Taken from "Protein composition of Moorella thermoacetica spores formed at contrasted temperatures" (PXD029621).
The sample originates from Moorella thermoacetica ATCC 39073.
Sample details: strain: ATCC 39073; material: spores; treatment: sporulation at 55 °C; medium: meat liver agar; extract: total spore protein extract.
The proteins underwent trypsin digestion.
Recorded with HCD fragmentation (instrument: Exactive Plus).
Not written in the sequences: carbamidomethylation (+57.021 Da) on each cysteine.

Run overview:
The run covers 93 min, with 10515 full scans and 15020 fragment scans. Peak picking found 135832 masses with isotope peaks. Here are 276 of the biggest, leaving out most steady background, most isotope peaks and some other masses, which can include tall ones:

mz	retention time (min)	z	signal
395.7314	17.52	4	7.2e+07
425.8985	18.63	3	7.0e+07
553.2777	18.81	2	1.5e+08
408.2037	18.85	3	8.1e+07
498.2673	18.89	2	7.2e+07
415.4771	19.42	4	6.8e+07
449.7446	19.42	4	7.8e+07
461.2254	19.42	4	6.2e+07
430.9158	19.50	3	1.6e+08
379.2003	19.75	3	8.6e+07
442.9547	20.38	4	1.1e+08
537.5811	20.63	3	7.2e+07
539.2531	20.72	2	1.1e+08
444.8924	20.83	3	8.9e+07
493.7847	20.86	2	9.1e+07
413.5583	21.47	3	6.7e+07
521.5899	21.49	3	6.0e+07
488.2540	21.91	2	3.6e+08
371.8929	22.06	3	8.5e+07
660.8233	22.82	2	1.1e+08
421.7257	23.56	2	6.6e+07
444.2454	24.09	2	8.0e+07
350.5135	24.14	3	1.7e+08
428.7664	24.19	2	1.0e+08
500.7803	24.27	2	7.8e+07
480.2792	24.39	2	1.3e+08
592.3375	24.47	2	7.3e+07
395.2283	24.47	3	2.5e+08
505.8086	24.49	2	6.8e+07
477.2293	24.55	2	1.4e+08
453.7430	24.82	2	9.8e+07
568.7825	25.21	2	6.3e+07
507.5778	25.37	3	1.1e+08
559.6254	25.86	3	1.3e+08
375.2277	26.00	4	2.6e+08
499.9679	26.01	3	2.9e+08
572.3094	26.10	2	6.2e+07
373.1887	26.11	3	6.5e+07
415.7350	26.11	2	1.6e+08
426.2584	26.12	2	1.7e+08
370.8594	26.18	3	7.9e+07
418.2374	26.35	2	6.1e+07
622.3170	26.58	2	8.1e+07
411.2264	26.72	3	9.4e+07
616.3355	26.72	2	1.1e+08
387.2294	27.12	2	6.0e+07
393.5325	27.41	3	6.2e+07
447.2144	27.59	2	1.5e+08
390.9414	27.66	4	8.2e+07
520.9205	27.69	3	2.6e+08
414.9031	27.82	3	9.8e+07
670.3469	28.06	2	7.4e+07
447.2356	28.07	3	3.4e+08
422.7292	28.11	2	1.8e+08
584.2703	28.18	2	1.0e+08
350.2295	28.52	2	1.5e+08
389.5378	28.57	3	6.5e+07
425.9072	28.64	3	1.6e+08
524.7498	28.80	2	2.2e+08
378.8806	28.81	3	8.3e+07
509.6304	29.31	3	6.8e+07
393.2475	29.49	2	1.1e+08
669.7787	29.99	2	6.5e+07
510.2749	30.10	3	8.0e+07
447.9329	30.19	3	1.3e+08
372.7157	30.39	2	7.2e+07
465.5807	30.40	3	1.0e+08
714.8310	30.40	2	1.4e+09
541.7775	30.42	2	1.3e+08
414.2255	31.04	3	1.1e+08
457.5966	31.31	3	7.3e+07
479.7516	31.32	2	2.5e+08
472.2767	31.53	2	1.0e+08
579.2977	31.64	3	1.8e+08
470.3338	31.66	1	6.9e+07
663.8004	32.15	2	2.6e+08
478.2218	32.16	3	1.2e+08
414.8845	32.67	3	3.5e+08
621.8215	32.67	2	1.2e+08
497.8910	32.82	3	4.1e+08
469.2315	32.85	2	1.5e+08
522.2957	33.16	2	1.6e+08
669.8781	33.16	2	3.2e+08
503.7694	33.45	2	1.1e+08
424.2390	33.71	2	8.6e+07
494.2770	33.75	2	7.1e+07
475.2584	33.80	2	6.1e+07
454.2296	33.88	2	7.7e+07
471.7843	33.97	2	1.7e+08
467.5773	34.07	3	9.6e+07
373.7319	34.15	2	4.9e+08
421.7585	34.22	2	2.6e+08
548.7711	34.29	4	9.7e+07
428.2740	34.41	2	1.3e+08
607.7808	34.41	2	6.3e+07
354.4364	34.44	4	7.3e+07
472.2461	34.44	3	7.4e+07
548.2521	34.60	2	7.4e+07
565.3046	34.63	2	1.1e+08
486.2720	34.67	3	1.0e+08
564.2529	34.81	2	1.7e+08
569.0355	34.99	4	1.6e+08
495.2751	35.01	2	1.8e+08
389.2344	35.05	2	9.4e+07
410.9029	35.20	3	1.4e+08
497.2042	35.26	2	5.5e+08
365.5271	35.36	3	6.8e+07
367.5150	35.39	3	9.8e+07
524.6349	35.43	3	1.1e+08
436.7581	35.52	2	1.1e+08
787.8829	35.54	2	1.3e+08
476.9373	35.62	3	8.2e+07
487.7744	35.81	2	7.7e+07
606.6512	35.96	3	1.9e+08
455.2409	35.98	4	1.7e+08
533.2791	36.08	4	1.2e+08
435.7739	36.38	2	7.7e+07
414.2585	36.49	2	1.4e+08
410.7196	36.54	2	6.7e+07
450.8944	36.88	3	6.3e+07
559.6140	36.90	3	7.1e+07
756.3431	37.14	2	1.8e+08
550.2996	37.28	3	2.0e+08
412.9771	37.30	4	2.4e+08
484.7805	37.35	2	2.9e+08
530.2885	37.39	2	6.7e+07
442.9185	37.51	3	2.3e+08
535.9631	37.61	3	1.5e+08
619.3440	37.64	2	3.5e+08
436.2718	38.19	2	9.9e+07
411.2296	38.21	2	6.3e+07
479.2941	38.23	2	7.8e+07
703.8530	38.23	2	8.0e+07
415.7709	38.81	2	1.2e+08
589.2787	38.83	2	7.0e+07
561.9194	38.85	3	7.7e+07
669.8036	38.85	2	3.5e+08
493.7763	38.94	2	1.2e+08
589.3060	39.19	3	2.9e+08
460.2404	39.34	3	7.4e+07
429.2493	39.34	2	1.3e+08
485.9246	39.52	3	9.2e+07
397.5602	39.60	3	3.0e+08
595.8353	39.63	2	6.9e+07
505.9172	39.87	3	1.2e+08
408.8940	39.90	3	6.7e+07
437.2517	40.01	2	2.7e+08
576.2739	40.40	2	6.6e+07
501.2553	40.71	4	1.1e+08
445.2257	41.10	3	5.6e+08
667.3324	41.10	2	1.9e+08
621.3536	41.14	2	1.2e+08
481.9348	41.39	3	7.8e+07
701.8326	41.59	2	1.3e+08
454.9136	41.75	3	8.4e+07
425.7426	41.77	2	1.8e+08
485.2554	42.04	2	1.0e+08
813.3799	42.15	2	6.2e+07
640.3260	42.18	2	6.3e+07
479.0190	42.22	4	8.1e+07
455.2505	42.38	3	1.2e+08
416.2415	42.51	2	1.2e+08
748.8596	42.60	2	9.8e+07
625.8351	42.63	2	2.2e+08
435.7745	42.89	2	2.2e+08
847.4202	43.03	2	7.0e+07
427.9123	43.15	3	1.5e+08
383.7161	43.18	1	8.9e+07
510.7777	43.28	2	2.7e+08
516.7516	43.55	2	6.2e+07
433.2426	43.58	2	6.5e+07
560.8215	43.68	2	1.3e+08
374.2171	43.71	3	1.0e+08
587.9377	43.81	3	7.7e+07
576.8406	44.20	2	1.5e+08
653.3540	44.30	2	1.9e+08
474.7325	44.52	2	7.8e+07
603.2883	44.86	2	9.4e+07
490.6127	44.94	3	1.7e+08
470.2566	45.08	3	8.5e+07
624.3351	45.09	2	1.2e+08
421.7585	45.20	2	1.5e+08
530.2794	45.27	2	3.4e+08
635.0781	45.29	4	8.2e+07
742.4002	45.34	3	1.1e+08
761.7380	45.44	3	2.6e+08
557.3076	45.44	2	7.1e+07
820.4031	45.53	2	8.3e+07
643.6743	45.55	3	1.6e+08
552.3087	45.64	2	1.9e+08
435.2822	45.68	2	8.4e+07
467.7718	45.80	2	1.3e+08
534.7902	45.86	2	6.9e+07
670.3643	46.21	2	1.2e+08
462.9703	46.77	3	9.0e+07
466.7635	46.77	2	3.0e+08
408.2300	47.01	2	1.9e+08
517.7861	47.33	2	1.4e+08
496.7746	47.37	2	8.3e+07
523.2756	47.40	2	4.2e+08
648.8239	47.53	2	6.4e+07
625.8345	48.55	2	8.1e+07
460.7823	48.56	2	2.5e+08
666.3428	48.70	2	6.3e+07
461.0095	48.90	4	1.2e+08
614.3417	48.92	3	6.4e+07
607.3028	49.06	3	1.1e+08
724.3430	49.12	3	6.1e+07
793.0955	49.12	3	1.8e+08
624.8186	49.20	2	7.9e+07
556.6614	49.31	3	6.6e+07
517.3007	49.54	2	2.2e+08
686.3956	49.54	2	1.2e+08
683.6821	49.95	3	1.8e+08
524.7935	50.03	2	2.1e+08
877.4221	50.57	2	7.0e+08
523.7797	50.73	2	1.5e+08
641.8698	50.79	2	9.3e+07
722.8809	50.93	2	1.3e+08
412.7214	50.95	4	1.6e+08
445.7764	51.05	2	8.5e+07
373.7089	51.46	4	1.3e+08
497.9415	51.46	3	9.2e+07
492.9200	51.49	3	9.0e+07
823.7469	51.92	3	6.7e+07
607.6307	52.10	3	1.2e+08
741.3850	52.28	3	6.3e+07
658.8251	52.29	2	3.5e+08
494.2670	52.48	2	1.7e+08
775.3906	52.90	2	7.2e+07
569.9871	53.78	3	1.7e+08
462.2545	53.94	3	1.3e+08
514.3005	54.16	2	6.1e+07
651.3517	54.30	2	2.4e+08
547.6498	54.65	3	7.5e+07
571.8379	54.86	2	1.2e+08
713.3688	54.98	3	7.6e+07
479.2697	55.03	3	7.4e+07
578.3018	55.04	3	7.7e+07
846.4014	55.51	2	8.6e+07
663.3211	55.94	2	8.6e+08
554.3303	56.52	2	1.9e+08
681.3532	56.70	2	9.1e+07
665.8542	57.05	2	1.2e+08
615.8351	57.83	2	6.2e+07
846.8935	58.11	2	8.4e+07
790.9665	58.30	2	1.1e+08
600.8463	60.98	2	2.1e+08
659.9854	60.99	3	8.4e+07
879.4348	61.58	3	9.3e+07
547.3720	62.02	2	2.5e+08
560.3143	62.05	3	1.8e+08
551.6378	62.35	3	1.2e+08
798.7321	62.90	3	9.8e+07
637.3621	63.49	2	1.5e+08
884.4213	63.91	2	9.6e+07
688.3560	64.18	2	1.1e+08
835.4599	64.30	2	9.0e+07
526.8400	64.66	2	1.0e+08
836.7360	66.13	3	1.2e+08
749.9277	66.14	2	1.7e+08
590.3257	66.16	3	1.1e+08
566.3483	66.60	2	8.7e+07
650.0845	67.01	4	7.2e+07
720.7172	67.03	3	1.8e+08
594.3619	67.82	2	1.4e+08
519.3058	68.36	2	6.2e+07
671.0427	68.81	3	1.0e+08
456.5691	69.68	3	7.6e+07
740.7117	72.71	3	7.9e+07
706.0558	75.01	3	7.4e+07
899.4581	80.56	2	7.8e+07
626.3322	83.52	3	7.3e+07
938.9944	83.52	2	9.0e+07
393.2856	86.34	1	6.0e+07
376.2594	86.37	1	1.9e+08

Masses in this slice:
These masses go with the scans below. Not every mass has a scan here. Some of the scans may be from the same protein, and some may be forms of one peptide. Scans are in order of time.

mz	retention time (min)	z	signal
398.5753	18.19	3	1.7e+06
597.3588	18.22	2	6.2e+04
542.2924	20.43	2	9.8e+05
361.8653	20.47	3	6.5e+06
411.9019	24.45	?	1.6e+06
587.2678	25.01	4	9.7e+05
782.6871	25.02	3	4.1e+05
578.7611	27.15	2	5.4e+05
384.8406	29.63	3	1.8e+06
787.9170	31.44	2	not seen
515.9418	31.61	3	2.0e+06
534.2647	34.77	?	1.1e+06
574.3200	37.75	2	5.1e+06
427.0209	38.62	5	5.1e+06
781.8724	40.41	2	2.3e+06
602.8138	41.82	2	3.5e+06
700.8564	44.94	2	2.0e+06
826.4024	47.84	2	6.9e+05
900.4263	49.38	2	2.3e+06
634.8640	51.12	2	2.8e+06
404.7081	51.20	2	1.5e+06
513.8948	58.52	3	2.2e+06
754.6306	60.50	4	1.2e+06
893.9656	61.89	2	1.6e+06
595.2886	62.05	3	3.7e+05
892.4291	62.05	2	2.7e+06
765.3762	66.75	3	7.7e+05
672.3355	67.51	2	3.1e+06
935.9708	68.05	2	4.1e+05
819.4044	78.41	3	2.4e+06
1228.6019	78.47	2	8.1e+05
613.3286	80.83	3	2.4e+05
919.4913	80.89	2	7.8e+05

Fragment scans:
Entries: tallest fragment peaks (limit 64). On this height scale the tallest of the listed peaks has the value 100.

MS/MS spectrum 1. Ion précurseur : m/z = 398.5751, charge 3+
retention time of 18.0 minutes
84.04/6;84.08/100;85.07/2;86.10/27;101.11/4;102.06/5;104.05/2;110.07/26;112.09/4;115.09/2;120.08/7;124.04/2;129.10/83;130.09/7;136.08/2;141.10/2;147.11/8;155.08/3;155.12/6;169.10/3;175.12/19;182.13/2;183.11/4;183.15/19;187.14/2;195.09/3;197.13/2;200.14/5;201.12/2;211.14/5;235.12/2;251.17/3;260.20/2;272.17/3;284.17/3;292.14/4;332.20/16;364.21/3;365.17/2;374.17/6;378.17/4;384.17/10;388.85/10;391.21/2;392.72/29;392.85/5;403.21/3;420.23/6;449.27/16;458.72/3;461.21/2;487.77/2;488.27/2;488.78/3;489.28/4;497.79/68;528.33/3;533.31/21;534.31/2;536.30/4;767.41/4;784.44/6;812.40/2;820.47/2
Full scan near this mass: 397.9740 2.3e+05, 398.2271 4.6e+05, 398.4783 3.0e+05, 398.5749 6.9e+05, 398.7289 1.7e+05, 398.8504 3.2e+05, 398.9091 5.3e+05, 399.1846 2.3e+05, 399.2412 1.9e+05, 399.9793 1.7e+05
Best hit: KAPIGPEAVRR
Confidence in the match: secure, 99%
Source protein: Uncharacterized protein (Moth_0522, Q2RL37)
Annotated peaks: y1 175.12 | y4^2+ 251.17 | y6^2+ 364.21 | y7 784.44 | y7^2+ 392.72 | y8^2+ 449.27 | y9^2+ 497.79 | y9^3+ 332.20 | y10^2+ 533.31 | b2 200.14 | y7-17 767.41 | y9-18^2+ 488.78 | y9-17^2+ 489.28 | b2-18 182.13 | b2-17 183.11 | b4-17^2+ 197.13 | a1 101.11 | imm(E-18) 84.04 | imm(K-17) 84.08 | imm(L/I) 86.10 | imm(E) 102.06 | imm(R-17) 112.09

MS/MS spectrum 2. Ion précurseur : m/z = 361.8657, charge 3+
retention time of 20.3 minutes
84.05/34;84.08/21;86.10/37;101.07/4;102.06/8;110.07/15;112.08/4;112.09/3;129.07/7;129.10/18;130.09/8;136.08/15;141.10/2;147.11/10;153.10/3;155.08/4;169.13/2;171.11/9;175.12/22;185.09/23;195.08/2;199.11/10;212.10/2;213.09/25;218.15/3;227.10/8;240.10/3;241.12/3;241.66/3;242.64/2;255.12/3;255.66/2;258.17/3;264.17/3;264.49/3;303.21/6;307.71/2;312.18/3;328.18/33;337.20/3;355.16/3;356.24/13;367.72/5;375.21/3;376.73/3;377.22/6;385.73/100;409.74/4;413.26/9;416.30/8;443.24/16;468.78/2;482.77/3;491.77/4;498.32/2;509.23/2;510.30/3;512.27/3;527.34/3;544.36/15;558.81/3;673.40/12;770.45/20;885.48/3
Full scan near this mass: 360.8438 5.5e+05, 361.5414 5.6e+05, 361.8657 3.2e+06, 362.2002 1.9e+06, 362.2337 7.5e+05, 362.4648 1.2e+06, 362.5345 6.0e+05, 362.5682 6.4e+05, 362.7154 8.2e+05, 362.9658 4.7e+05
Best hit: TPDPEQLKR
Confidence in the match: secure, 99%
Source protein: Putative serine protein kinase, PrkA (Moth_0510, Q2RL49)
Annotated peaks: y1 175.12 | y2 303.21 | y3 416.30 | y4 544.36 | y5 673.40 | y5^2+ 337.20 | y6 770.45 | y6^2+ 385.73 | y7 885.48 | y7^2+ 443.24 | y8^2+ 491.77 | y8^3+ 328.18 | b2 199.11 | y4-17^2+ 264.17 | y6-18^2+ 376.73 | y6-17^2+ 377.22 | a2 171.11 | int PD-28 185.09 | int PD 213.09 | int PE 227.10 | int PEQ 355.16 | imm(E-18) 84.05 | imm(K-17) 84.08 | imm(L/I) 86.10 | imm(Q) 101.07 | imm(E) 102.06 | imm(R-17) 112.09

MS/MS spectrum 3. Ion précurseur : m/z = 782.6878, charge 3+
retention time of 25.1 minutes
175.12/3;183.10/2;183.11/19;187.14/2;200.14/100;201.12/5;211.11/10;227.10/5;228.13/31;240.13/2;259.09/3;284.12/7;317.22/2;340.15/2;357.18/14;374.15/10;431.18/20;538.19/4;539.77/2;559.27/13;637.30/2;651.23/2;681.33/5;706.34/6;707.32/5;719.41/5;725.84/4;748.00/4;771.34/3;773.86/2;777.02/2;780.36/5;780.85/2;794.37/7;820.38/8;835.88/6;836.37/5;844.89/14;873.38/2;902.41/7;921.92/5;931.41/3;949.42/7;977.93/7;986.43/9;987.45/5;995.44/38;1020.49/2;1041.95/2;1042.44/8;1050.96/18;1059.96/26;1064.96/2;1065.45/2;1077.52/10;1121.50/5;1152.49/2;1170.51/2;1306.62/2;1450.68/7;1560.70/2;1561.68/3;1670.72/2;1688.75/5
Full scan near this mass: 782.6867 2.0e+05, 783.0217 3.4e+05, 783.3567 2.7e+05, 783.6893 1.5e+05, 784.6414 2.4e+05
Best hit: NLEGEDTHGSTQKENFKGPEE
Confidence in the match: secure, 99%
Source protein: DUF177 domain-containing protein (Moth_0941, Q2RJY2)
Annotated peaks: y3 374.15 | y4 431.18 | y5 559.27 | y6 706.34 | y7 820.38 | y8 949.42 | y9 1077.52 | y11 1306.62 | y13 1450.68 | y13^2+ 725.84 | y14^2+ 794.37 | y15^2+ 844.89 | y16^2+ 902.41 | y18^2+ 995.44 | y19^2+ 1059.96 | b2 228.13 | b3 357.18 | y2-18 259.09 | y8-18 931.41 | y18-18^2+ 986.43 | y19-18^2+ 1050.96 | b2-17 211.11 | b3-17 340.15 | a2 200.14 | precursor-17^3+ 777.02 | int PE 227.10 | int GPE 284.12

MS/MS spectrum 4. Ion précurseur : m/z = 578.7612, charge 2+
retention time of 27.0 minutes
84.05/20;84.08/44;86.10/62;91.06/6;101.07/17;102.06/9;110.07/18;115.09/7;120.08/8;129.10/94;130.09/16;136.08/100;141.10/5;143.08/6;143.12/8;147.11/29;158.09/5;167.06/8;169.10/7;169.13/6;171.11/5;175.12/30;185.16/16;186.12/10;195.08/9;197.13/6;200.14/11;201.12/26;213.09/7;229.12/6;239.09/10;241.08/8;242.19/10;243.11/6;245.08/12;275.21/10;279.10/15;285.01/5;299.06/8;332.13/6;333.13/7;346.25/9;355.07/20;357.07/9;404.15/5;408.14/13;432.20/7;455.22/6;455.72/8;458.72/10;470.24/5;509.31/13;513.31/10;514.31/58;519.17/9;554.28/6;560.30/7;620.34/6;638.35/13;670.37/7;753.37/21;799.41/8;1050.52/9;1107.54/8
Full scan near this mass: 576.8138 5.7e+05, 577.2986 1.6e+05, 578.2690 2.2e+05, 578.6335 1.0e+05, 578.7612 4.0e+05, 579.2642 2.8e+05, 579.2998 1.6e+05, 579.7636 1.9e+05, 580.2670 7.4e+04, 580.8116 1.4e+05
Best hit: [-17.0265]-QEYDEYAKK
Confidence in the match: secure, 99%
Source protein: Putative serine protein kinase, PrkA (Moth_0510, Q2RL49)
Annotated peaks: y1 147.11 | y2 275.21 | y3 346.25 | y4 509.31 | y5 638.35 | y6 753.37 | y7^2+ 458.72 | b2 241.08 | b3 404.15 | b4 519.17 | y1-18 129.10 | y1-17 130.09 | y5-18 620.34 | a1 84.05 | a2 213.09 | int EYD 408.14 | imm(K-17) 84.08 | imm(Q) 101.07 | imm(E) 102.06 | imm(Y) 136.08

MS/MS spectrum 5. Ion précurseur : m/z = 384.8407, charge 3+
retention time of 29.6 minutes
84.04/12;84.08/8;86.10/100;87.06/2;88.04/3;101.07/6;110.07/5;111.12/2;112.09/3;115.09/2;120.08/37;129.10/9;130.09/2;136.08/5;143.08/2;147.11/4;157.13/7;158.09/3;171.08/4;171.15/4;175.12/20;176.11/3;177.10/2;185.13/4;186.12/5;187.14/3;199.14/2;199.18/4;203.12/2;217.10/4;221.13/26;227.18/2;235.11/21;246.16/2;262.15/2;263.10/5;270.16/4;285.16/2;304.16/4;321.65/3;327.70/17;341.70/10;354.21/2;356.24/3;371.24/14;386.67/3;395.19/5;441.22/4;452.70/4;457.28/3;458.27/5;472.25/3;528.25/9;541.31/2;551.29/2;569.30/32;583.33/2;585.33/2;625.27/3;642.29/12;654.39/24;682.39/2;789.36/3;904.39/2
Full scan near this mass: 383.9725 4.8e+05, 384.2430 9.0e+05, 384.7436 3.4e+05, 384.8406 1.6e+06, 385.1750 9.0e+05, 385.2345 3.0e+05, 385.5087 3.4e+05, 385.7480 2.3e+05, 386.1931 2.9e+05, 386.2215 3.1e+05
Best hit: TFDFNSHER
Confidence in the match: secure, 99%
Source protein: Putative serine protein kinase, PrkA (Moth_0510, Q2RL49)
Annotated peaks: y1 175.12 | y2 304.16 | y3 441.22 | y4 528.25 | y5 642.29 | y5^2+ 321.65 | y6 789.36 | y6^2+ 395.19 | y7 904.39 | y7^2+ 452.70 | b5 625.27 | y1-17 158.09 | y6-17^2+ 386.67 | a2 221.13 | imm(E-18) 84.04 | imm(N) 87.06 | imm(D) 88.04 | imm(H) 110.07 | imm(R-17) 112.09 | imm(F) 120.08

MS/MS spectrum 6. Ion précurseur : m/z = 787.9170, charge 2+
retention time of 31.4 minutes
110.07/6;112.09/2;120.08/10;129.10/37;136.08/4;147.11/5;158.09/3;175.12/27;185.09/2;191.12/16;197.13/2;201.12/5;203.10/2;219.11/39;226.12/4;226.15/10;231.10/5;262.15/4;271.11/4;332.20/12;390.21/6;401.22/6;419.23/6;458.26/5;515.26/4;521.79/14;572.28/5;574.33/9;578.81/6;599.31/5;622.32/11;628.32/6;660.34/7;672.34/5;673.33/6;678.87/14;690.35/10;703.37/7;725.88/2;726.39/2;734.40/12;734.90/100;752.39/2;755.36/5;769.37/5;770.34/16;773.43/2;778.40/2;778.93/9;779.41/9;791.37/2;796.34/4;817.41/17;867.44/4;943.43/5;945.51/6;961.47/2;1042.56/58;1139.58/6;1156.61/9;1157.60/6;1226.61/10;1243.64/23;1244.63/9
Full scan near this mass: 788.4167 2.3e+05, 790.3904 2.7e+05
Best hit: AFISNPKNEALQSR
Confidence in the match: secure, 99%
Source protein: Putative serine protein kinase, PrkA (Moth_0510, Q2RL49)
Annotated peaks: y1 175.12 | y2 262.15 | y3 390.21 | y5 574.33 | y6 703.37 | y7 817.41 | y8 945.51 | y9 1042.56 | y9^2+ 521.79 | y10 1156.61 | y10^2+ 578.81 | y11 1243.64 | y11^2+ 622.32 | y12^2+ 678.87 | b2 219.11 | b3 332.20 | b4 419.23 | y1-17 158.09 | y10-17 1139.58 | y11-17 1226.61 | b4-18 401.22 | b5-18 515.26 | a2 191.12 | precursor-17^2+ 779.41 | int IS 201.12 | int PK 226.15 | imm(R-17) 112.09 | imm(F) 120.08

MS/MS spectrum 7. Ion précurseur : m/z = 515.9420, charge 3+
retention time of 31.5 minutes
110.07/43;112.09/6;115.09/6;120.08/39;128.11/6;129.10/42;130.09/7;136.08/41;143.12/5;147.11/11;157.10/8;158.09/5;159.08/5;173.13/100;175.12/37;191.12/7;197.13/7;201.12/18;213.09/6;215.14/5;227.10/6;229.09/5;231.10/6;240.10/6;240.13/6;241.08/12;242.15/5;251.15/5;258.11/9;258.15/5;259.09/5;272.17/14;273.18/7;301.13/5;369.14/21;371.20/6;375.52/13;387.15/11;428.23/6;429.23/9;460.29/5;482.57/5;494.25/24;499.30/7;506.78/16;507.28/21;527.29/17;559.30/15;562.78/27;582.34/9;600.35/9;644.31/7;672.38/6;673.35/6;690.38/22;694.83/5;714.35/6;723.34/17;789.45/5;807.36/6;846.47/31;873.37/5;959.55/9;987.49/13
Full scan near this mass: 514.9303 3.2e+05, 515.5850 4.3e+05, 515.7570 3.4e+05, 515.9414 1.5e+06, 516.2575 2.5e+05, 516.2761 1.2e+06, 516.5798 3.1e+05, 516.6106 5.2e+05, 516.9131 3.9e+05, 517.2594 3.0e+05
Best hit: SIEEQIGVTENAKK
Confidence in the match: secure, 99%
Source protein: Putative serine protein kinase, PrkA (Moth_0510, Q2RL49)
Annotated peaks: y1 147.11 | y4 460.29 | y6 690.38 | y7 789.45 | y8 846.47 | y9 959.55 | y12^2+ 673.35 | b2 201.12 | y1-18 129.10 | y1-17 130.09 | a2 173.13 | int GVT-18 240.13 | int GVT 258.15 | int EEQ-18 369.14 | int EEQ 387.15

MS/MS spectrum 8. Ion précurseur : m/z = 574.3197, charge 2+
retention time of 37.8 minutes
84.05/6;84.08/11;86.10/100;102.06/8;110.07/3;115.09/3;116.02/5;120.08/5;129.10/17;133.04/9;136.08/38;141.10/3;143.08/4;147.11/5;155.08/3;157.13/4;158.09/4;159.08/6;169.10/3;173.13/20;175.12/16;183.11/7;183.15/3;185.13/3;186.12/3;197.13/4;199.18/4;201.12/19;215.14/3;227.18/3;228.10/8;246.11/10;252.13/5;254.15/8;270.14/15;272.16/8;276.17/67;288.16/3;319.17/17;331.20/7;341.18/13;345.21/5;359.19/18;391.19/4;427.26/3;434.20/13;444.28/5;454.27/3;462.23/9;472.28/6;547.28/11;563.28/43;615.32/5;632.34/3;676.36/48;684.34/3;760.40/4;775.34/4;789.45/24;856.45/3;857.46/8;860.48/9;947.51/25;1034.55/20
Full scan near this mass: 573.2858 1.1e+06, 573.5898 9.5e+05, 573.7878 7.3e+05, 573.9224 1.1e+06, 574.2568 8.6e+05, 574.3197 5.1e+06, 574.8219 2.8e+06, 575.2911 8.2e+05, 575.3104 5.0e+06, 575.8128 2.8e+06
Best hit: ISSALITADTR
Confidence in the match: secure, 99%
Source protein: Putative serine protein kinase, PrkA (Moth_0510, Q2RL49)
Annotated peaks: y1 175.12 | y2 276.17 | y3 391.19 | y4 462.23 | y5 563.28 | y6 676.36 | y7 789.45 | y8 860.48 | y9 947.51 | y10 1034.55 | b2 201.12 | b3 288.16 | b4 359.19 | b5 472.28 | y1-17 158.09 | b2-18 183.11 | b3-18 270.14 | b4-18 341.18 | b5-18 454.27 | a2 173.13 | a4 331.20 | a5 444.28 | int AL-28 157.13 | int SA 159.08 | int AL 185.13 | int IT-18 197.13 | int LI-28 199.18 | int IT 215.14 | int LI 227.18 | int SSA-18 228.10 | int SSA 246.11 | int SAL-18 254.15 | int SAL 272.16 | imm(L/I) 86.10

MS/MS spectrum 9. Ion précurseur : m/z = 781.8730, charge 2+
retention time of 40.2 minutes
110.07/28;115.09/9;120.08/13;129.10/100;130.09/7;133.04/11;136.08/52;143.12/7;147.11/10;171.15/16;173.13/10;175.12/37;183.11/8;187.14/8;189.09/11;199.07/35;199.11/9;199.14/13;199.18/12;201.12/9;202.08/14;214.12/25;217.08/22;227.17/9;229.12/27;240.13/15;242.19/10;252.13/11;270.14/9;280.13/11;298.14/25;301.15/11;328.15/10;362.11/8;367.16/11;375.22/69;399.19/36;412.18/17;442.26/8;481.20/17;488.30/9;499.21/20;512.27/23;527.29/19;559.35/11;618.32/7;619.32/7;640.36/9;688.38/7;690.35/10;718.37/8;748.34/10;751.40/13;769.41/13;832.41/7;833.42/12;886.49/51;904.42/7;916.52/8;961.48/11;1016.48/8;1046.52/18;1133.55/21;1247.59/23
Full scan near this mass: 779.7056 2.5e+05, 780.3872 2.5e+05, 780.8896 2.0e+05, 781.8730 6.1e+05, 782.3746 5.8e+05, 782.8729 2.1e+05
Best hit: ESVNSCPTEAIKEV
Confidence in the match: secure, 99%
Source protein: Ferredoxin (Moth_1832, Q2RHF7)
Annotated peaks: y3 375.22 | y4 488.30 | y5 559.35 | y6 688.38 | y8 886.49 | y9 1046.52 | y10 1133.55 | y11 1247.59 | b2 217.08 | y2-18 229.12 | b2-18 199.07 | b3-18 298.14 | b4-18 412.18 | b5-18 499.21 | a2 189.09 | int SVN 301.15 | int PTE 328.15 | int NSC 362.11 | int PTEA 399.19 | int EAIK 442.26 | int PTEAI 512.27 | imm(C(cam)) 133.04

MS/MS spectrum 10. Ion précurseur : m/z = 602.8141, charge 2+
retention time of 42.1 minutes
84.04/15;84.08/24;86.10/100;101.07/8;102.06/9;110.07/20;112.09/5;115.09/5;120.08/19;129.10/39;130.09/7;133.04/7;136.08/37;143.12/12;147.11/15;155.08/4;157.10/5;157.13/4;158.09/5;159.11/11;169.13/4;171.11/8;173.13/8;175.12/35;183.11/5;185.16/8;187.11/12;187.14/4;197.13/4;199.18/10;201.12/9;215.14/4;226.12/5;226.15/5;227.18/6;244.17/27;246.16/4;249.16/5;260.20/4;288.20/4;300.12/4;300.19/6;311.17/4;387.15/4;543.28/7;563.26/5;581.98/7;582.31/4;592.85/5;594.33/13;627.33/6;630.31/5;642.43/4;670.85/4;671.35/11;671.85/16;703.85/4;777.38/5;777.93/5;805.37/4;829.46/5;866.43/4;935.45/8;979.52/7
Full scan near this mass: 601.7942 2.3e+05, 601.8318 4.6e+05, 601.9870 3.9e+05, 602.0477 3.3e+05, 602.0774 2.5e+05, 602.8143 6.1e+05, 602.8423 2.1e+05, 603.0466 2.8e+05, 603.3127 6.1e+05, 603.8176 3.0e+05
Best hit: VGIGTFSPSDPK
Confidence in the match: secure, 99%
Source protein: Putative serine protein kinase, PrkA (Moth_0510, Q2RL49)
Annotated peaks: y1 147.11 | y2 244.17 | y5 543.28 | y6 630.31 | y7 777.38 | y9 935.45 | b2 157.10 | y1-17 130.09 | y2-18 226.15 | a2 129.10 | int PSD 300.12 | int SPSD 387.15 | imm(K-17) 84.08 | imm(L/I) 86.10 | imm(F) 120.08

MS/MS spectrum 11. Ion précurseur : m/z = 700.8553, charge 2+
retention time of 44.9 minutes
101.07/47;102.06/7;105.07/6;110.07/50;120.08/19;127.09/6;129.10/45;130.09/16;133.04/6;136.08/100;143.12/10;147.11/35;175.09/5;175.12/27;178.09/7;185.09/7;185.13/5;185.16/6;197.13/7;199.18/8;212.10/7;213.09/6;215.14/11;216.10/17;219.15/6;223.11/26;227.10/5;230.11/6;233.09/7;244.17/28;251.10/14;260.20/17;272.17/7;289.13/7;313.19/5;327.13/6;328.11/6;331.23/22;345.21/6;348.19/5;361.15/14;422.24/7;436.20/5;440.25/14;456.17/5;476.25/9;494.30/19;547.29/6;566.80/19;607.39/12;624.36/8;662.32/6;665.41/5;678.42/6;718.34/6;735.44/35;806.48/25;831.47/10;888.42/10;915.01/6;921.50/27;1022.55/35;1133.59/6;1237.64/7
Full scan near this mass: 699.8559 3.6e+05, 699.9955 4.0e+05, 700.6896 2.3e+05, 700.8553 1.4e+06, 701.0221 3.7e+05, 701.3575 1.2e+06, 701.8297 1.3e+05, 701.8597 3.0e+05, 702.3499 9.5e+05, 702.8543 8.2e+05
Best hit: YSQTDAGALYAIK
Confidence in the match: secure, 99%
Source protein: Putative serine protein kinase, PrkA (Moth_0510, Q2RL49)
Annotated peaks: y1 147.11 | y2 260.20 | y3 331.23 | y4 494.30 | y5 607.39 | y6 678.42 | y7 735.44 | y8 806.48 | y9 921.50 | y10 1022.55 | y12 1237.64 | b2 251.10 | y1-18 129.10 | y1-17 130.09 | y11-17 1133.59 | y11-18^2+ 566.80 | b2-18 233.09 | b3-18 361.15 | a2 223.11 | int AL 185.13 | int QT-18 212.10 | int SQ 216.10 | int QT 230.11 | int AGAL 313.19 | int ALY 348.19 | imm(Q) 101.07 | imm(Y) 136.08

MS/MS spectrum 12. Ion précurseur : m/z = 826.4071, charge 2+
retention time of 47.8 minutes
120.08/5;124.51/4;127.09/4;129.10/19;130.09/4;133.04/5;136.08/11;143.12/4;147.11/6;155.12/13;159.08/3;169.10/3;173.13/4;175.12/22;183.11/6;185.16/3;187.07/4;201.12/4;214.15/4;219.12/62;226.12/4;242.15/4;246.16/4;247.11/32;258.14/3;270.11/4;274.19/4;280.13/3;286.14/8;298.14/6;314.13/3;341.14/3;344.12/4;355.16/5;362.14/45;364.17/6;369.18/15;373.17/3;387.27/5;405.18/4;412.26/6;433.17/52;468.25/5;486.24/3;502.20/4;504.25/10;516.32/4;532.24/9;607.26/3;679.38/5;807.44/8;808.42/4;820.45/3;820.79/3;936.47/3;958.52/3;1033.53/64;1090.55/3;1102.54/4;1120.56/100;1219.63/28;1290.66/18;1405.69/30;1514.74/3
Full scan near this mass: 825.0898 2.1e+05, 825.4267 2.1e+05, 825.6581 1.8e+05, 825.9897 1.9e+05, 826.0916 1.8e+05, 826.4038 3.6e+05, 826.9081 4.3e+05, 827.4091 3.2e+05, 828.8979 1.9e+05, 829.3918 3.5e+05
Best hit: M[+15.9949]VDAVSPEQYEIVR
Confidence in the match: secure, 99%
Source protein: Uncharacterized protein (Moth_0522, Q2RL37)
Annotated peaks: y1 175.12 | y2 274.19 | y3 387.27 | y4 516.32 | y5 679.38 | y6 807.44 | y7 936.47 | y8 1033.53 | y9 1120.56 | y10 1219.63 | y11 1290.66 | y12 1405.69 | b2 247.11 | b3 362.14 | b4 433.17 | b5 532.24 | y9-18 1102.54 | b2-64 183.11 | b3-64 298.14 | b3-18 344.12 | b4-64 369.18 | b5-64 468.25 | a2 219.12 | a4 405.18 | a5 504.25 | int DA-28 159.08 | int DA 187.07 | int AVS 258.14 | int VDA 286.14 | int SPE 314.13 | int PEQ 355.16 | int DAVS 373.17 | imm(Y) 136.08

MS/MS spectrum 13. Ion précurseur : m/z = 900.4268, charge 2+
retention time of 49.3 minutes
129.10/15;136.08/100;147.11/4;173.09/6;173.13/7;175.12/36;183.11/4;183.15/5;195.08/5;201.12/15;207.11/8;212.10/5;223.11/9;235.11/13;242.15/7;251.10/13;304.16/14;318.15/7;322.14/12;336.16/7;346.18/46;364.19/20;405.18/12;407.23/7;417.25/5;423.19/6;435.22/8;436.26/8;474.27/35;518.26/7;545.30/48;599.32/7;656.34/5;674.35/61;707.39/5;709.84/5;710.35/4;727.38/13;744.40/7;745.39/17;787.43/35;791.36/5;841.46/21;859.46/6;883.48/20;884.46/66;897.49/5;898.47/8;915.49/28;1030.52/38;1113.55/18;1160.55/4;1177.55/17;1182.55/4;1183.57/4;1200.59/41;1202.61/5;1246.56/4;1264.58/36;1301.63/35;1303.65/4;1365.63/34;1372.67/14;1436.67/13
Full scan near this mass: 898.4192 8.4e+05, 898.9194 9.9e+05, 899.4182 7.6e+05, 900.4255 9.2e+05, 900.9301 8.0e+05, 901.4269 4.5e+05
Best hit: LSYATSM[+15.9949]DQIEAGLER
Confidence in the match: secure, 99%
Source protein: Aminotransferase (Moth_1490, Q2RIE0)
Annotated peaks: y1 175.12 | y2 304.16 | y4 474.27 | y5 545.30 | y6 674.35 | y7 787.43 | y8 915.49 | y9 1030.52 | y10 1177.55 | y11 1264.58 | y12 1365.63 | y13 1436.67 | b2 201.12 | b3 364.19 | b4 435.22 | y6-18 656.34 | y8-17 898.47 | y10-64 1113.55 | y11-64 1200.59 | y12-64 1301.63 | y13-64 1372.67 | y13-18^2+ 709.84 | y14-18^2+ 791.36 | b2-18 183.11 | b3-18 346.18 | b5-18 518.26 | a2 173.13 | a4 407.23 | int AT 173.09 | int YA-28 207.11 | int SY-28 223.11 | int YA 235.11 | int QI 242.15 | int SY 251.10 | int YAT-18 318.15 | int SYA 322.14 | int YAT 336.16 | int SYAT 423.19 | imm(Y) 136.08

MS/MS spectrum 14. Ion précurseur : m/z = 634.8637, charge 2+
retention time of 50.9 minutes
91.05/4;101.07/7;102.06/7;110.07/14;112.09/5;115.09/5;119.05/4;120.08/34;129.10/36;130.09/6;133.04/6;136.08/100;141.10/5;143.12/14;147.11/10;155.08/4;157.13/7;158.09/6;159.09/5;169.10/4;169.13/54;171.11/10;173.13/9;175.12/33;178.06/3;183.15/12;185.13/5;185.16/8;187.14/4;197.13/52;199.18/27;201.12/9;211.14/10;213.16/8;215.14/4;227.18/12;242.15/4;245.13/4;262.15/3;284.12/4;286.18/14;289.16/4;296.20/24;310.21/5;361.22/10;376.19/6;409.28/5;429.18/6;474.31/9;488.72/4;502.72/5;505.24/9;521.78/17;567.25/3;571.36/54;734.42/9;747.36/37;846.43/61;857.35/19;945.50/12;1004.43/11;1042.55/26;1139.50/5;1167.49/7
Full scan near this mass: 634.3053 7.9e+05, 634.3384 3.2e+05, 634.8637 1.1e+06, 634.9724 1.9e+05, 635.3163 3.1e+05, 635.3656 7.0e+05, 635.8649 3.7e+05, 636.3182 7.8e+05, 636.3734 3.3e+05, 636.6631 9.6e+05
Best hit: LLPVVIEESNR
Confidence in the match: secure, 99%
Source protein: Uncharacterized protein (Moth_0522, Q2RL37)
Annotated peaks: y1 175.12 | y2 289.16 | y3 376.19 | y4 505.24 | y6 747.36 | y7 846.43 | y8 945.50 | y9 1042.55 | y9^2+ 521.78 | b2 227.18 | y1-17 158.09 | a2 199.18 | int PVV 296.20 | int LPV 310.21 | int LPVV 409.28 | imm(E) 102.06 | imm(R-17) 112.09
Probable second peptide in the scan: CQERPADFYYPIVSR (3+), giving y2 262.15 | y3 361.22 | y4 474.31 | y5 571.36 | y6 734.42 | b7 857.35 | b8 1004.43 | b9 1167.49

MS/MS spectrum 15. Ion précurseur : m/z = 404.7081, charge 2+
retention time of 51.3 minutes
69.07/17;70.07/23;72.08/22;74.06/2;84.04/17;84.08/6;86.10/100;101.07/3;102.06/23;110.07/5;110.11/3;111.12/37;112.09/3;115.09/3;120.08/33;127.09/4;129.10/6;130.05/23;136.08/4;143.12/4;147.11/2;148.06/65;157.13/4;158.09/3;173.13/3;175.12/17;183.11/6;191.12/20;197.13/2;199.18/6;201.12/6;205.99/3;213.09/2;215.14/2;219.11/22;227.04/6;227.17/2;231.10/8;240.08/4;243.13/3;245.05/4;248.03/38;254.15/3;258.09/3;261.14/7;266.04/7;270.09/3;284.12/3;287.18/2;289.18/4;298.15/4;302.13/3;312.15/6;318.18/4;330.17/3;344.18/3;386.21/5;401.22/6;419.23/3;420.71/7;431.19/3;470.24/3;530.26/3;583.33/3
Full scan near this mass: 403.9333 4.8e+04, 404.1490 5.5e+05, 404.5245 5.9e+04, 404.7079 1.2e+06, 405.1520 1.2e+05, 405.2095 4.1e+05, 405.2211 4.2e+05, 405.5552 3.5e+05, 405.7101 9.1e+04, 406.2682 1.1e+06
Best hit: AFVTELE
Confidence in the match: secure, 99%
Source protein: Aminotransferase (Moth_1490, Q2RIE0)
Annotated peaks: y1 148.06 | y2 261.14 | b2 219.11 | b3 318.18 | b4 419.23 | y1-18 130.05 | y2-18 243.13 | b4-18 401.22 | b5-18 530.26 | a2 191.12 | int VT-28 173.13 | int VT-18 183.11 | int VT 201.12 | int TE-18 213.09 | int TE 231.10 | int TEL 344.18 | imm(V) 72.08 | imm(T) 74.06 | imm(E-18) 84.04 | imm(L/I) 86.10 | imm(E) 102.06 | imm(F) 120.08

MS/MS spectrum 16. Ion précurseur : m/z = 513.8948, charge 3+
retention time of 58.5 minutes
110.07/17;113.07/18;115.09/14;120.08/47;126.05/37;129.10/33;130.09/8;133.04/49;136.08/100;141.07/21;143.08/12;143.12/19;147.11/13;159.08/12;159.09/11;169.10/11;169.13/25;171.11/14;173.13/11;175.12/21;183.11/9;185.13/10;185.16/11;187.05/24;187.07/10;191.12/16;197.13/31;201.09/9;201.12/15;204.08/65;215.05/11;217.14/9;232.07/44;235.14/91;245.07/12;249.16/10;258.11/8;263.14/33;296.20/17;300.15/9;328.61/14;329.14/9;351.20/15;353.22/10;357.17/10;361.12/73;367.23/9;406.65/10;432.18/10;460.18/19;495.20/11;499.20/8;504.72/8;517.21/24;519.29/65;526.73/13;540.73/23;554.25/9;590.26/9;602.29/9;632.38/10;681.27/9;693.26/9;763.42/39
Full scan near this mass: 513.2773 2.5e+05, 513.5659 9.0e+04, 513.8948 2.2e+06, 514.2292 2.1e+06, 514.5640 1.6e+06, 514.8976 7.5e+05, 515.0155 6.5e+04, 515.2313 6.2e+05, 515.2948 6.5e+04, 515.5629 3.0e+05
Best hit: no reliable match

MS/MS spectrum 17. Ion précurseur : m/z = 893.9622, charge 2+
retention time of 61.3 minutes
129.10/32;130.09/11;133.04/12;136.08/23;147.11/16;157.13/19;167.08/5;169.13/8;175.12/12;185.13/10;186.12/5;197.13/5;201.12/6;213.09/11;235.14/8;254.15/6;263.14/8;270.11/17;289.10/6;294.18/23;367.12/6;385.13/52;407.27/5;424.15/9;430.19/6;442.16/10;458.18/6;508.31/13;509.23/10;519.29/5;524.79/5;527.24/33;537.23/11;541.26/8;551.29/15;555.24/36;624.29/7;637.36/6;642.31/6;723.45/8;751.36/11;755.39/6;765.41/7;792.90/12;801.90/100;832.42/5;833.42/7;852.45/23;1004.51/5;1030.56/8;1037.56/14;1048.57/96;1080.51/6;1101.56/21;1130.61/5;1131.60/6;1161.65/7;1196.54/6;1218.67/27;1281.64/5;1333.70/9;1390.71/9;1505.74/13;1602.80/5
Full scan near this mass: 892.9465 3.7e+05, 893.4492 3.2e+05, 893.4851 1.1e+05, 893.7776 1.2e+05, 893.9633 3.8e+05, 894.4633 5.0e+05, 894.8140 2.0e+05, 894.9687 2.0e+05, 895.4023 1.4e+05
Best hit: no confident match

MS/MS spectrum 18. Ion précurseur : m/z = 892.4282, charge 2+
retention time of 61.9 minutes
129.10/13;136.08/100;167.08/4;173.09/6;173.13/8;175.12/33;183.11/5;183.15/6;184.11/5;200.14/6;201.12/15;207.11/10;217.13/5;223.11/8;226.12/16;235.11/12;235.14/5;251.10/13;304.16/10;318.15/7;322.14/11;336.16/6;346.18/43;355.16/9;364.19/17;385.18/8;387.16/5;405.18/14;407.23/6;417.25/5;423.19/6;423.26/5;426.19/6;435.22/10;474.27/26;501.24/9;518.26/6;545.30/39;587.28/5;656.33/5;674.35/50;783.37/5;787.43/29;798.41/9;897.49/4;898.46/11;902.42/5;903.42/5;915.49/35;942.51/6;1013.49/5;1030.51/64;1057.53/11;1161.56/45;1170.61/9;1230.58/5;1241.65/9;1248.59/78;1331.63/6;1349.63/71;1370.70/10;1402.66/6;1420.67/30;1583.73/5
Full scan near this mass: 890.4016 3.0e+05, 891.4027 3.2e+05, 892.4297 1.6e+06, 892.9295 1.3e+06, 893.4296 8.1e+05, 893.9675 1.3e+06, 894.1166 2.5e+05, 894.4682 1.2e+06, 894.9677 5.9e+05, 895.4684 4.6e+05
Against scan 13, the neutral mass is about 16.00 Da lighter. Shared peaks include that scan's y1, y2, y4, y5, y6, y7, y8 and y9. Moved by the same mass: scan 13's y10 to 1161.56, y11 to 1248.59, y12 to 1349.63, y13 to 1420.67.
Best hit: LSYATSMDQIEAGLER
Confidence in the match: secure, 99%
Source protein: Aminotransferase (Moth_1490, Q2RIE0)
Annotated peaks: y1 175.12 | y2 304.16 | y4 474.27 | y5 545.30 | y6 674.35 | y7 787.43 | y8 915.49 | y9 1030.51 | y10 1161.56 | y11 1248.59 | y12 1349.63 | y13 1420.67 | y14 1583.73 | b2 201.12 | b3 364.19 | b4 435.22 | y6-18 656.33 | y8-18 897.49 | y8-17 898.46 | y9-17 1013.49 | y11-18 1230.58 | y12-18 1331.63 | y13-18 1402.66 | y14-18^2+ 783.37 | b2-18 183.11 | b3-18 346.18 | b5-18 518.26 | a2 173.13 | a4 407.23 | int AT 173.09 | int YA-28 207.11 | int SY-28 223.11 | int YA 235.11 | int SY 251.10 | int YAT-18 318.15 | int SYA 322.14 | int YAT 336.16 | int SYAT 423.19 | imm(Y) 136.08

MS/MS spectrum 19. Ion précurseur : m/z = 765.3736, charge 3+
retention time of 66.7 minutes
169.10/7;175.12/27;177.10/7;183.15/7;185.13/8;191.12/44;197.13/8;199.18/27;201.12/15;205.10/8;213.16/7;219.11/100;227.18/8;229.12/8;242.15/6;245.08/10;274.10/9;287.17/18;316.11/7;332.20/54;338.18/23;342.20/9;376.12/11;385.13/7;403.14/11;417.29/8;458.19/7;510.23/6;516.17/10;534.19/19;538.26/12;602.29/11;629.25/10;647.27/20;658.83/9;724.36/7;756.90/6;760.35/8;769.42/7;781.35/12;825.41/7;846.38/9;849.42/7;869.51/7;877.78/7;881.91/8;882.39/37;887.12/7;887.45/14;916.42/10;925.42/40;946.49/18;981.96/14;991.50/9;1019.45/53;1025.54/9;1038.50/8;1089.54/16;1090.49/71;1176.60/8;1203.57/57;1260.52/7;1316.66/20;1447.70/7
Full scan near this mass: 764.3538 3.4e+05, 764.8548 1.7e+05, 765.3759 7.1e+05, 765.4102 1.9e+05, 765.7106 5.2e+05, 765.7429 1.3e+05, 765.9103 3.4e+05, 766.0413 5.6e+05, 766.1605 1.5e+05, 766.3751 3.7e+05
Best hit: FALISADEMIIAHTNEAEYR
Confidence in the match: secure, 99%
Source protein: Putative serine protein kinase, PrkA (Moth_0510, Q2RL49)
Annotated peaks: y1 175.12 | y2 338.18 | y4 538.26 | y6 781.35 | y7 882.39 | y8 1019.45 | y8^2+ 510.23 | y9 1090.49 | y10 1203.57 | y10^2+ 602.29 | y11 1316.66 | y11^2+ 658.83 | y12 1447.70 | y12^2+ 724.36 | y15^2+ 881.91 | y16^2+ 925.42 | y17^2+ 981.96 | y18^2+ 1038.50 | b2 219.11 | b3 332.20 | y16-18^2+ 916.42 | a2 191.12 | int AL 185.13 | int LI-28 199.18 | int IS 201.12 | int LI 227.18 | int DE 245.08 | int SAD 274.10 | int ADE 316.11 | int DEM 376.12 | int SADE 403.14

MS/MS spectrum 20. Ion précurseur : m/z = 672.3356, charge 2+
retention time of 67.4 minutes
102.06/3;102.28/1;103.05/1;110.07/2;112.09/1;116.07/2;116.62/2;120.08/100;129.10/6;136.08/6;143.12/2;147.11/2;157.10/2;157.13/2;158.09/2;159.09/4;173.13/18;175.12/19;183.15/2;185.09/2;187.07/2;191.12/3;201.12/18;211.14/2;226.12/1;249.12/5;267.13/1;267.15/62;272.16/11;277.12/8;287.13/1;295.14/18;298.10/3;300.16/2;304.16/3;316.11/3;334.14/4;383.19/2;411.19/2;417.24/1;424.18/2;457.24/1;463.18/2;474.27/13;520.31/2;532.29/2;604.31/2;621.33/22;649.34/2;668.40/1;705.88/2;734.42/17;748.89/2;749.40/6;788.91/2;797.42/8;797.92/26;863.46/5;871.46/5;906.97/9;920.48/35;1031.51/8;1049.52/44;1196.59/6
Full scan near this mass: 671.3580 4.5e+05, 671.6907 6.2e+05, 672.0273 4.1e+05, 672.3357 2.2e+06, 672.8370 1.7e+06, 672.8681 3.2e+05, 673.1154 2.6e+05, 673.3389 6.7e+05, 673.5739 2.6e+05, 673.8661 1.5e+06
Best hit: FFEGEIFGLER
Confidence in the match: secure, 99%
Source protein: Putative serine protein kinase, PrkA (Moth_0510, Q2RL49)
Annotated peaks: y1 175.12 | y2 304.16 | y3 417.24 | y4 474.27 | y5 621.33 | y6 734.42 | y7 863.46 | y8 920.48 | y9 1049.52 | y10 1196.59 | b2 295.14 | b3 424.18 | y1-17 158.09 | y2-17 287.13 | y4-17 457.24 | y5-17 604.31 | y9-18 1031.51 | a2 267.15 | int EG 187.07 | int FE-28 249.12 | int FE 277.12 | int EGE-18 298.10 | int GEI 300.16 | int EGE 316.11 | int FEG 334.14 | int FEGE 463.18 | imm(E) 102.06 | imm(R-17) 112.09 | imm(F) 120.08

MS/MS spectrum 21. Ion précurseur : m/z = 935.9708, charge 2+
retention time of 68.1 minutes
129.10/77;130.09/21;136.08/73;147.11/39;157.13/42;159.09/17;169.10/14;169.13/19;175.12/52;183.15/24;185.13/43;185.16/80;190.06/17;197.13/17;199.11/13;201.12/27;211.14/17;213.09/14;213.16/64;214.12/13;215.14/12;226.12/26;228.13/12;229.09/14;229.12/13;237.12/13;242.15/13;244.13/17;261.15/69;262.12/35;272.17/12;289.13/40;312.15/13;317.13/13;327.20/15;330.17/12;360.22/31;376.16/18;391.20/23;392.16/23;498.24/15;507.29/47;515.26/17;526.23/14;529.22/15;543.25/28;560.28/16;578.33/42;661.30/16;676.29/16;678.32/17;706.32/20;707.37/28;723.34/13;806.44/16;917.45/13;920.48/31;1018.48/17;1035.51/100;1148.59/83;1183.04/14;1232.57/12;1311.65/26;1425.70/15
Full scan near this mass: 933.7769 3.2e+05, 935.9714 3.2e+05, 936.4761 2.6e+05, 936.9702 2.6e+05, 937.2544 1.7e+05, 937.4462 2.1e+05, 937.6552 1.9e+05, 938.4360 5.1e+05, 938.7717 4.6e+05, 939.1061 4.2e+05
Best hit: ALFNNYLDNVEAFVNK
Confidence in the match: secure, 99%
Source protein: Putative serine protein kinase, PrkA (Moth_0510, Q2RL49)
Annotated peaks: y1 147.11 | y2 261.15 | y3 360.22 | y4 507.29 | y5 578.33 | y6 707.37 | y7 806.44 | y8 920.48 | y9 1035.51 | y10 1148.59 | y11 1311.65 | y12 1425.70 | b2 185.13 | b5 560.28 | b6 723.34 | y1-18 129.10 | y1-17 130.09 | y2-17 244.13 | y9-17 1018.48 | b5-17 543.25 | b6-17 706.32 | a2 157.13 | int LD-28 201.12 | int NV 214.12 | int NN 229.09 | int LD 229.12 | int FN 262.12 | int FNN 376.16 | int NYL 391.20 | int NNY 392.16 | imm(Y) 136.08

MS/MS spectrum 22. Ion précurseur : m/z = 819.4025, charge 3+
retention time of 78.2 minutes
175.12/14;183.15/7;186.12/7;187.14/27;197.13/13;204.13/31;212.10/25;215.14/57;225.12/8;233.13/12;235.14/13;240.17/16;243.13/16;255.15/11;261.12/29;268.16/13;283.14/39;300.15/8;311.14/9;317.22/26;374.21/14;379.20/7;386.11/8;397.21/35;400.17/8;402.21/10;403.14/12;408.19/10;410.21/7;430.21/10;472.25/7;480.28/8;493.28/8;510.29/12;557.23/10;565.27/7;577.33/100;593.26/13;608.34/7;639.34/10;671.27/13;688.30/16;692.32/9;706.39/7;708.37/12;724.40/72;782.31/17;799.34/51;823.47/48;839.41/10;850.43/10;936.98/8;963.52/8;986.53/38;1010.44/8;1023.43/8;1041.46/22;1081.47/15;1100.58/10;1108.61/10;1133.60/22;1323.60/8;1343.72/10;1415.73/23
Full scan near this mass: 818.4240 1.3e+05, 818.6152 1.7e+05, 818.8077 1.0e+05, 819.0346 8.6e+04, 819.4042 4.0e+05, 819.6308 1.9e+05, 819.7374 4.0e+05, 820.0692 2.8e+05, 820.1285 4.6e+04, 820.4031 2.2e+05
Best hit: ELPGIECNQPGGAFYVFPYIGK
Confidence in the match: secure, 99%
Source protein: Aminotransferase (Moth_1490, Q2RIE0)
Annotated peaks: y2 204.13 | y3 317.22 | y4 480.28 | y5 577.33 | y6 724.40 | y7 823.47 | y8 986.53 | y9 1133.60 | y13 1415.73 | y13^2+ 708.37 | b2 243.13 | b4 397.21 | b5 510.29 | b9 1041.46 | b13 1323.60 | y2-18 186.12 | b2-18 225.12 | b4-18 379.20 | a2 215.14 | int PGG 212.10 | int PY-28 233.13 | int PY 261.12 | int LPG 268.16 | int QPG 283.14 | int GIE 300.15 | int FY 311.14 | int PYI 374.21 | int CNQ 403.14 | int FPY 408.19 | int FYV 410.21 | int PGGAF 430.21 | int PGIEC 557.23

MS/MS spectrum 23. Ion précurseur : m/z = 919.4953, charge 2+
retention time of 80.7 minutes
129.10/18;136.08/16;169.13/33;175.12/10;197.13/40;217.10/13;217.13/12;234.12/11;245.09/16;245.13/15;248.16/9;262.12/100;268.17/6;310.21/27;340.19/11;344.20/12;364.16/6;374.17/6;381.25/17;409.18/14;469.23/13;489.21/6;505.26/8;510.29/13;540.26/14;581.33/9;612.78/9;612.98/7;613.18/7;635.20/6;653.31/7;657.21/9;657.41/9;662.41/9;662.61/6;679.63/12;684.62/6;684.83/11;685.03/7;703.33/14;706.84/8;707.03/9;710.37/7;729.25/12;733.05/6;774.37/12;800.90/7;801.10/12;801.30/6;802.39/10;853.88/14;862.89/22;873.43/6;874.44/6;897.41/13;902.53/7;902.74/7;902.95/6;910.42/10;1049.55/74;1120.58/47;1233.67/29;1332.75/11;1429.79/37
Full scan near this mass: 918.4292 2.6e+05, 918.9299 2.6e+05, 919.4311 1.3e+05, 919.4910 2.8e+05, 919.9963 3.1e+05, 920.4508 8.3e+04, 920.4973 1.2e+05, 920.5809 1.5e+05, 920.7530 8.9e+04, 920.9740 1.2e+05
Best hit: FNFPVIAPLEEAYVTK
Confidence in the match: probable, 90%
Source protein: DUF177 domain-containing protein (Moth_0941, Q2RJY2)
Annotated peaks: y2 248.16 | y4 510.29 | y5 581.33 | y6 710.37 | y9 1049.55 | y10 1120.58 | y11 1233.67 | y12 1332.75 | y13 1429.79 | b2 262.12 | b3 409.18 | y1-18 129.10 | b2-17 245.09 | b4-17 489.21 | a2 234.12 | int PV-28 169.13 | int PV 197.13 | int FP-28 217.13 | int FP 245.13 | int PVI 310.21 | int PLE 340.19 | int FPV 344.20 | int PVIA 381.25 | int PLEE 469.23 | int PLEEA 540.26 | int PLEEAY 703.33 | imm(Y) 136.08

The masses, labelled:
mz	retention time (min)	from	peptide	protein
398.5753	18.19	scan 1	KAPIGPEAVRR	Uncharacterized protein (Q2RL37)
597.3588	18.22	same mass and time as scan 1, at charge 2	KAPIGPEAVRR	Uncharacterized protein (Q2RL37)
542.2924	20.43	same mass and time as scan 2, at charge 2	TPDPEQLKR	Putative serine protein kinase, PrkA (Q2RL49)
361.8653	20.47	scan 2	TPDPEQLKR	Putative serine protein kinase, PrkA (Q2RL49)
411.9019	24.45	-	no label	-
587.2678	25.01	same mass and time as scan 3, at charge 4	NLEGEDTHGSTQKENFKGPEE	DUF177 domain-containing protein (Q2RJY2)
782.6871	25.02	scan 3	NLEGEDTHGSTQKENFKGPEE	DUF177 domain-containing protein (Q2RJY2)
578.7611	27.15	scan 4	[-17.0265]-QEYDEYAKK	Putative serine protein kinase, PrkA (Q2RL49)
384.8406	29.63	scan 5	TFDFNSHER	Putative serine protein kinase, PrkA (Q2RL49)
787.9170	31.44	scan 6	AFISNPKNEALQSR	Putative serine protein kinase, PrkA (Q2RL49)
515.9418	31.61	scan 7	SIEEQIGVTENAKK	Putative serine protein kinase, PrkA (Q2RL49)
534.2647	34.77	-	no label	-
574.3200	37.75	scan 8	ISSALITADTR	Putative serine protein kinase, PrkA (Q2RL49)
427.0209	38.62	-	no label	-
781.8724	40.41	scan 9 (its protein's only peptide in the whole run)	ESVNSCPTEAIKEV	Ferredoxin (Q2RHF7) (rests on one peptide)
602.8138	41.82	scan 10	VGIGTFSPSDPK	Putative serine protein kinase, PrkA (Q2RL49)
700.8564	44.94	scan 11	YSQTDAGALYAIK	Putative serine protein kinase, PrkA (Q2RL49)
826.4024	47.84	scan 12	M[+15.9949]VDAVSPEQYEIVR	Uncharacterized protein (Q2RL37)
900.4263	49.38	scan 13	LSYATSM[+15.9949]DQIEAGLER	Aminotransferase (Q2RIE0)
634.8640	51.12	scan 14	LLPVVIEESNR	Uncharacterized protein (Q2RL37)
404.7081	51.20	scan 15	AFVTELE	Aminotransferase (Q2RIE0)
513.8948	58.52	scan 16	no label	-
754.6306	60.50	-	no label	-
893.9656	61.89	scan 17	no label	-
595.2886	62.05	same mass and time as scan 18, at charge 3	LSYATSMDQIEAGLER	Aminotransferase (Q2RIE0)
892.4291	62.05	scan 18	LSYATSMDQIEAGLER	Aminotransferase (Q2RIE0)
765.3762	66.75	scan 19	FALISADEMIIAHTNEAEYR	Putative serine protein kinase, PrkA (Q2RL49)
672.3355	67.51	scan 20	FFEGEIFGLER	Putative serine protein kinase, PrkA (Q2RL49)
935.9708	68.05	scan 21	ALFNNYLDNVEAFVNK	Putative serine protein kinase, PrkA (Q2RL49)
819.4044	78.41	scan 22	ELPGIECNQPGGAFYVFPYIGK	Aminotransferase (Q2RIE0)
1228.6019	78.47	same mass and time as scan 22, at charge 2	ELPGIECNQPGGAFYVFPYIGK	Aminotransferase (Q2RIE0)
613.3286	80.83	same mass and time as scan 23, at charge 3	FNFPVIAPLEEAYVTK	DUF177 domain-containing protein (Q2RJY2)
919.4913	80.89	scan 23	FNFPVIAPLEEAYVTK	DUF177 domain-containing protein (Q2RJY2)

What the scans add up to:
- Scans 1, 12 and 14: 3 peptides of Uncharacterized protein (Moth_0522, Q2RL37). These scans cover residues 38-62 and 86-96 of its 120 residues.
- Scans 2, 4, 5, 6, 7, 8, 10, 11, 19, 20 and 21: 11 peptides of Putative serine protein kinase, PrkA (Moth_0510, Q2RL49). These scans cover residues 64-74, 122-134, 198-209, 281-314, 417-427, 465-473, 489-504, 525-538, 557-565 and 590-598 of its 630 residues.
- Scans 3 and 23: 2 peptides of DUF177 domain-containing protein (Moth_0941, Q2RJY2). These scans cover residues 75-90 and 173-193 of its 193 residues.
- Scans 13, 15, 18 and 22: 3 peptides of Aminotransferase (Moth_1490, Q2RIE0). These scans cover residues 308-329, 372-387 and 390-396 of its 396 residues.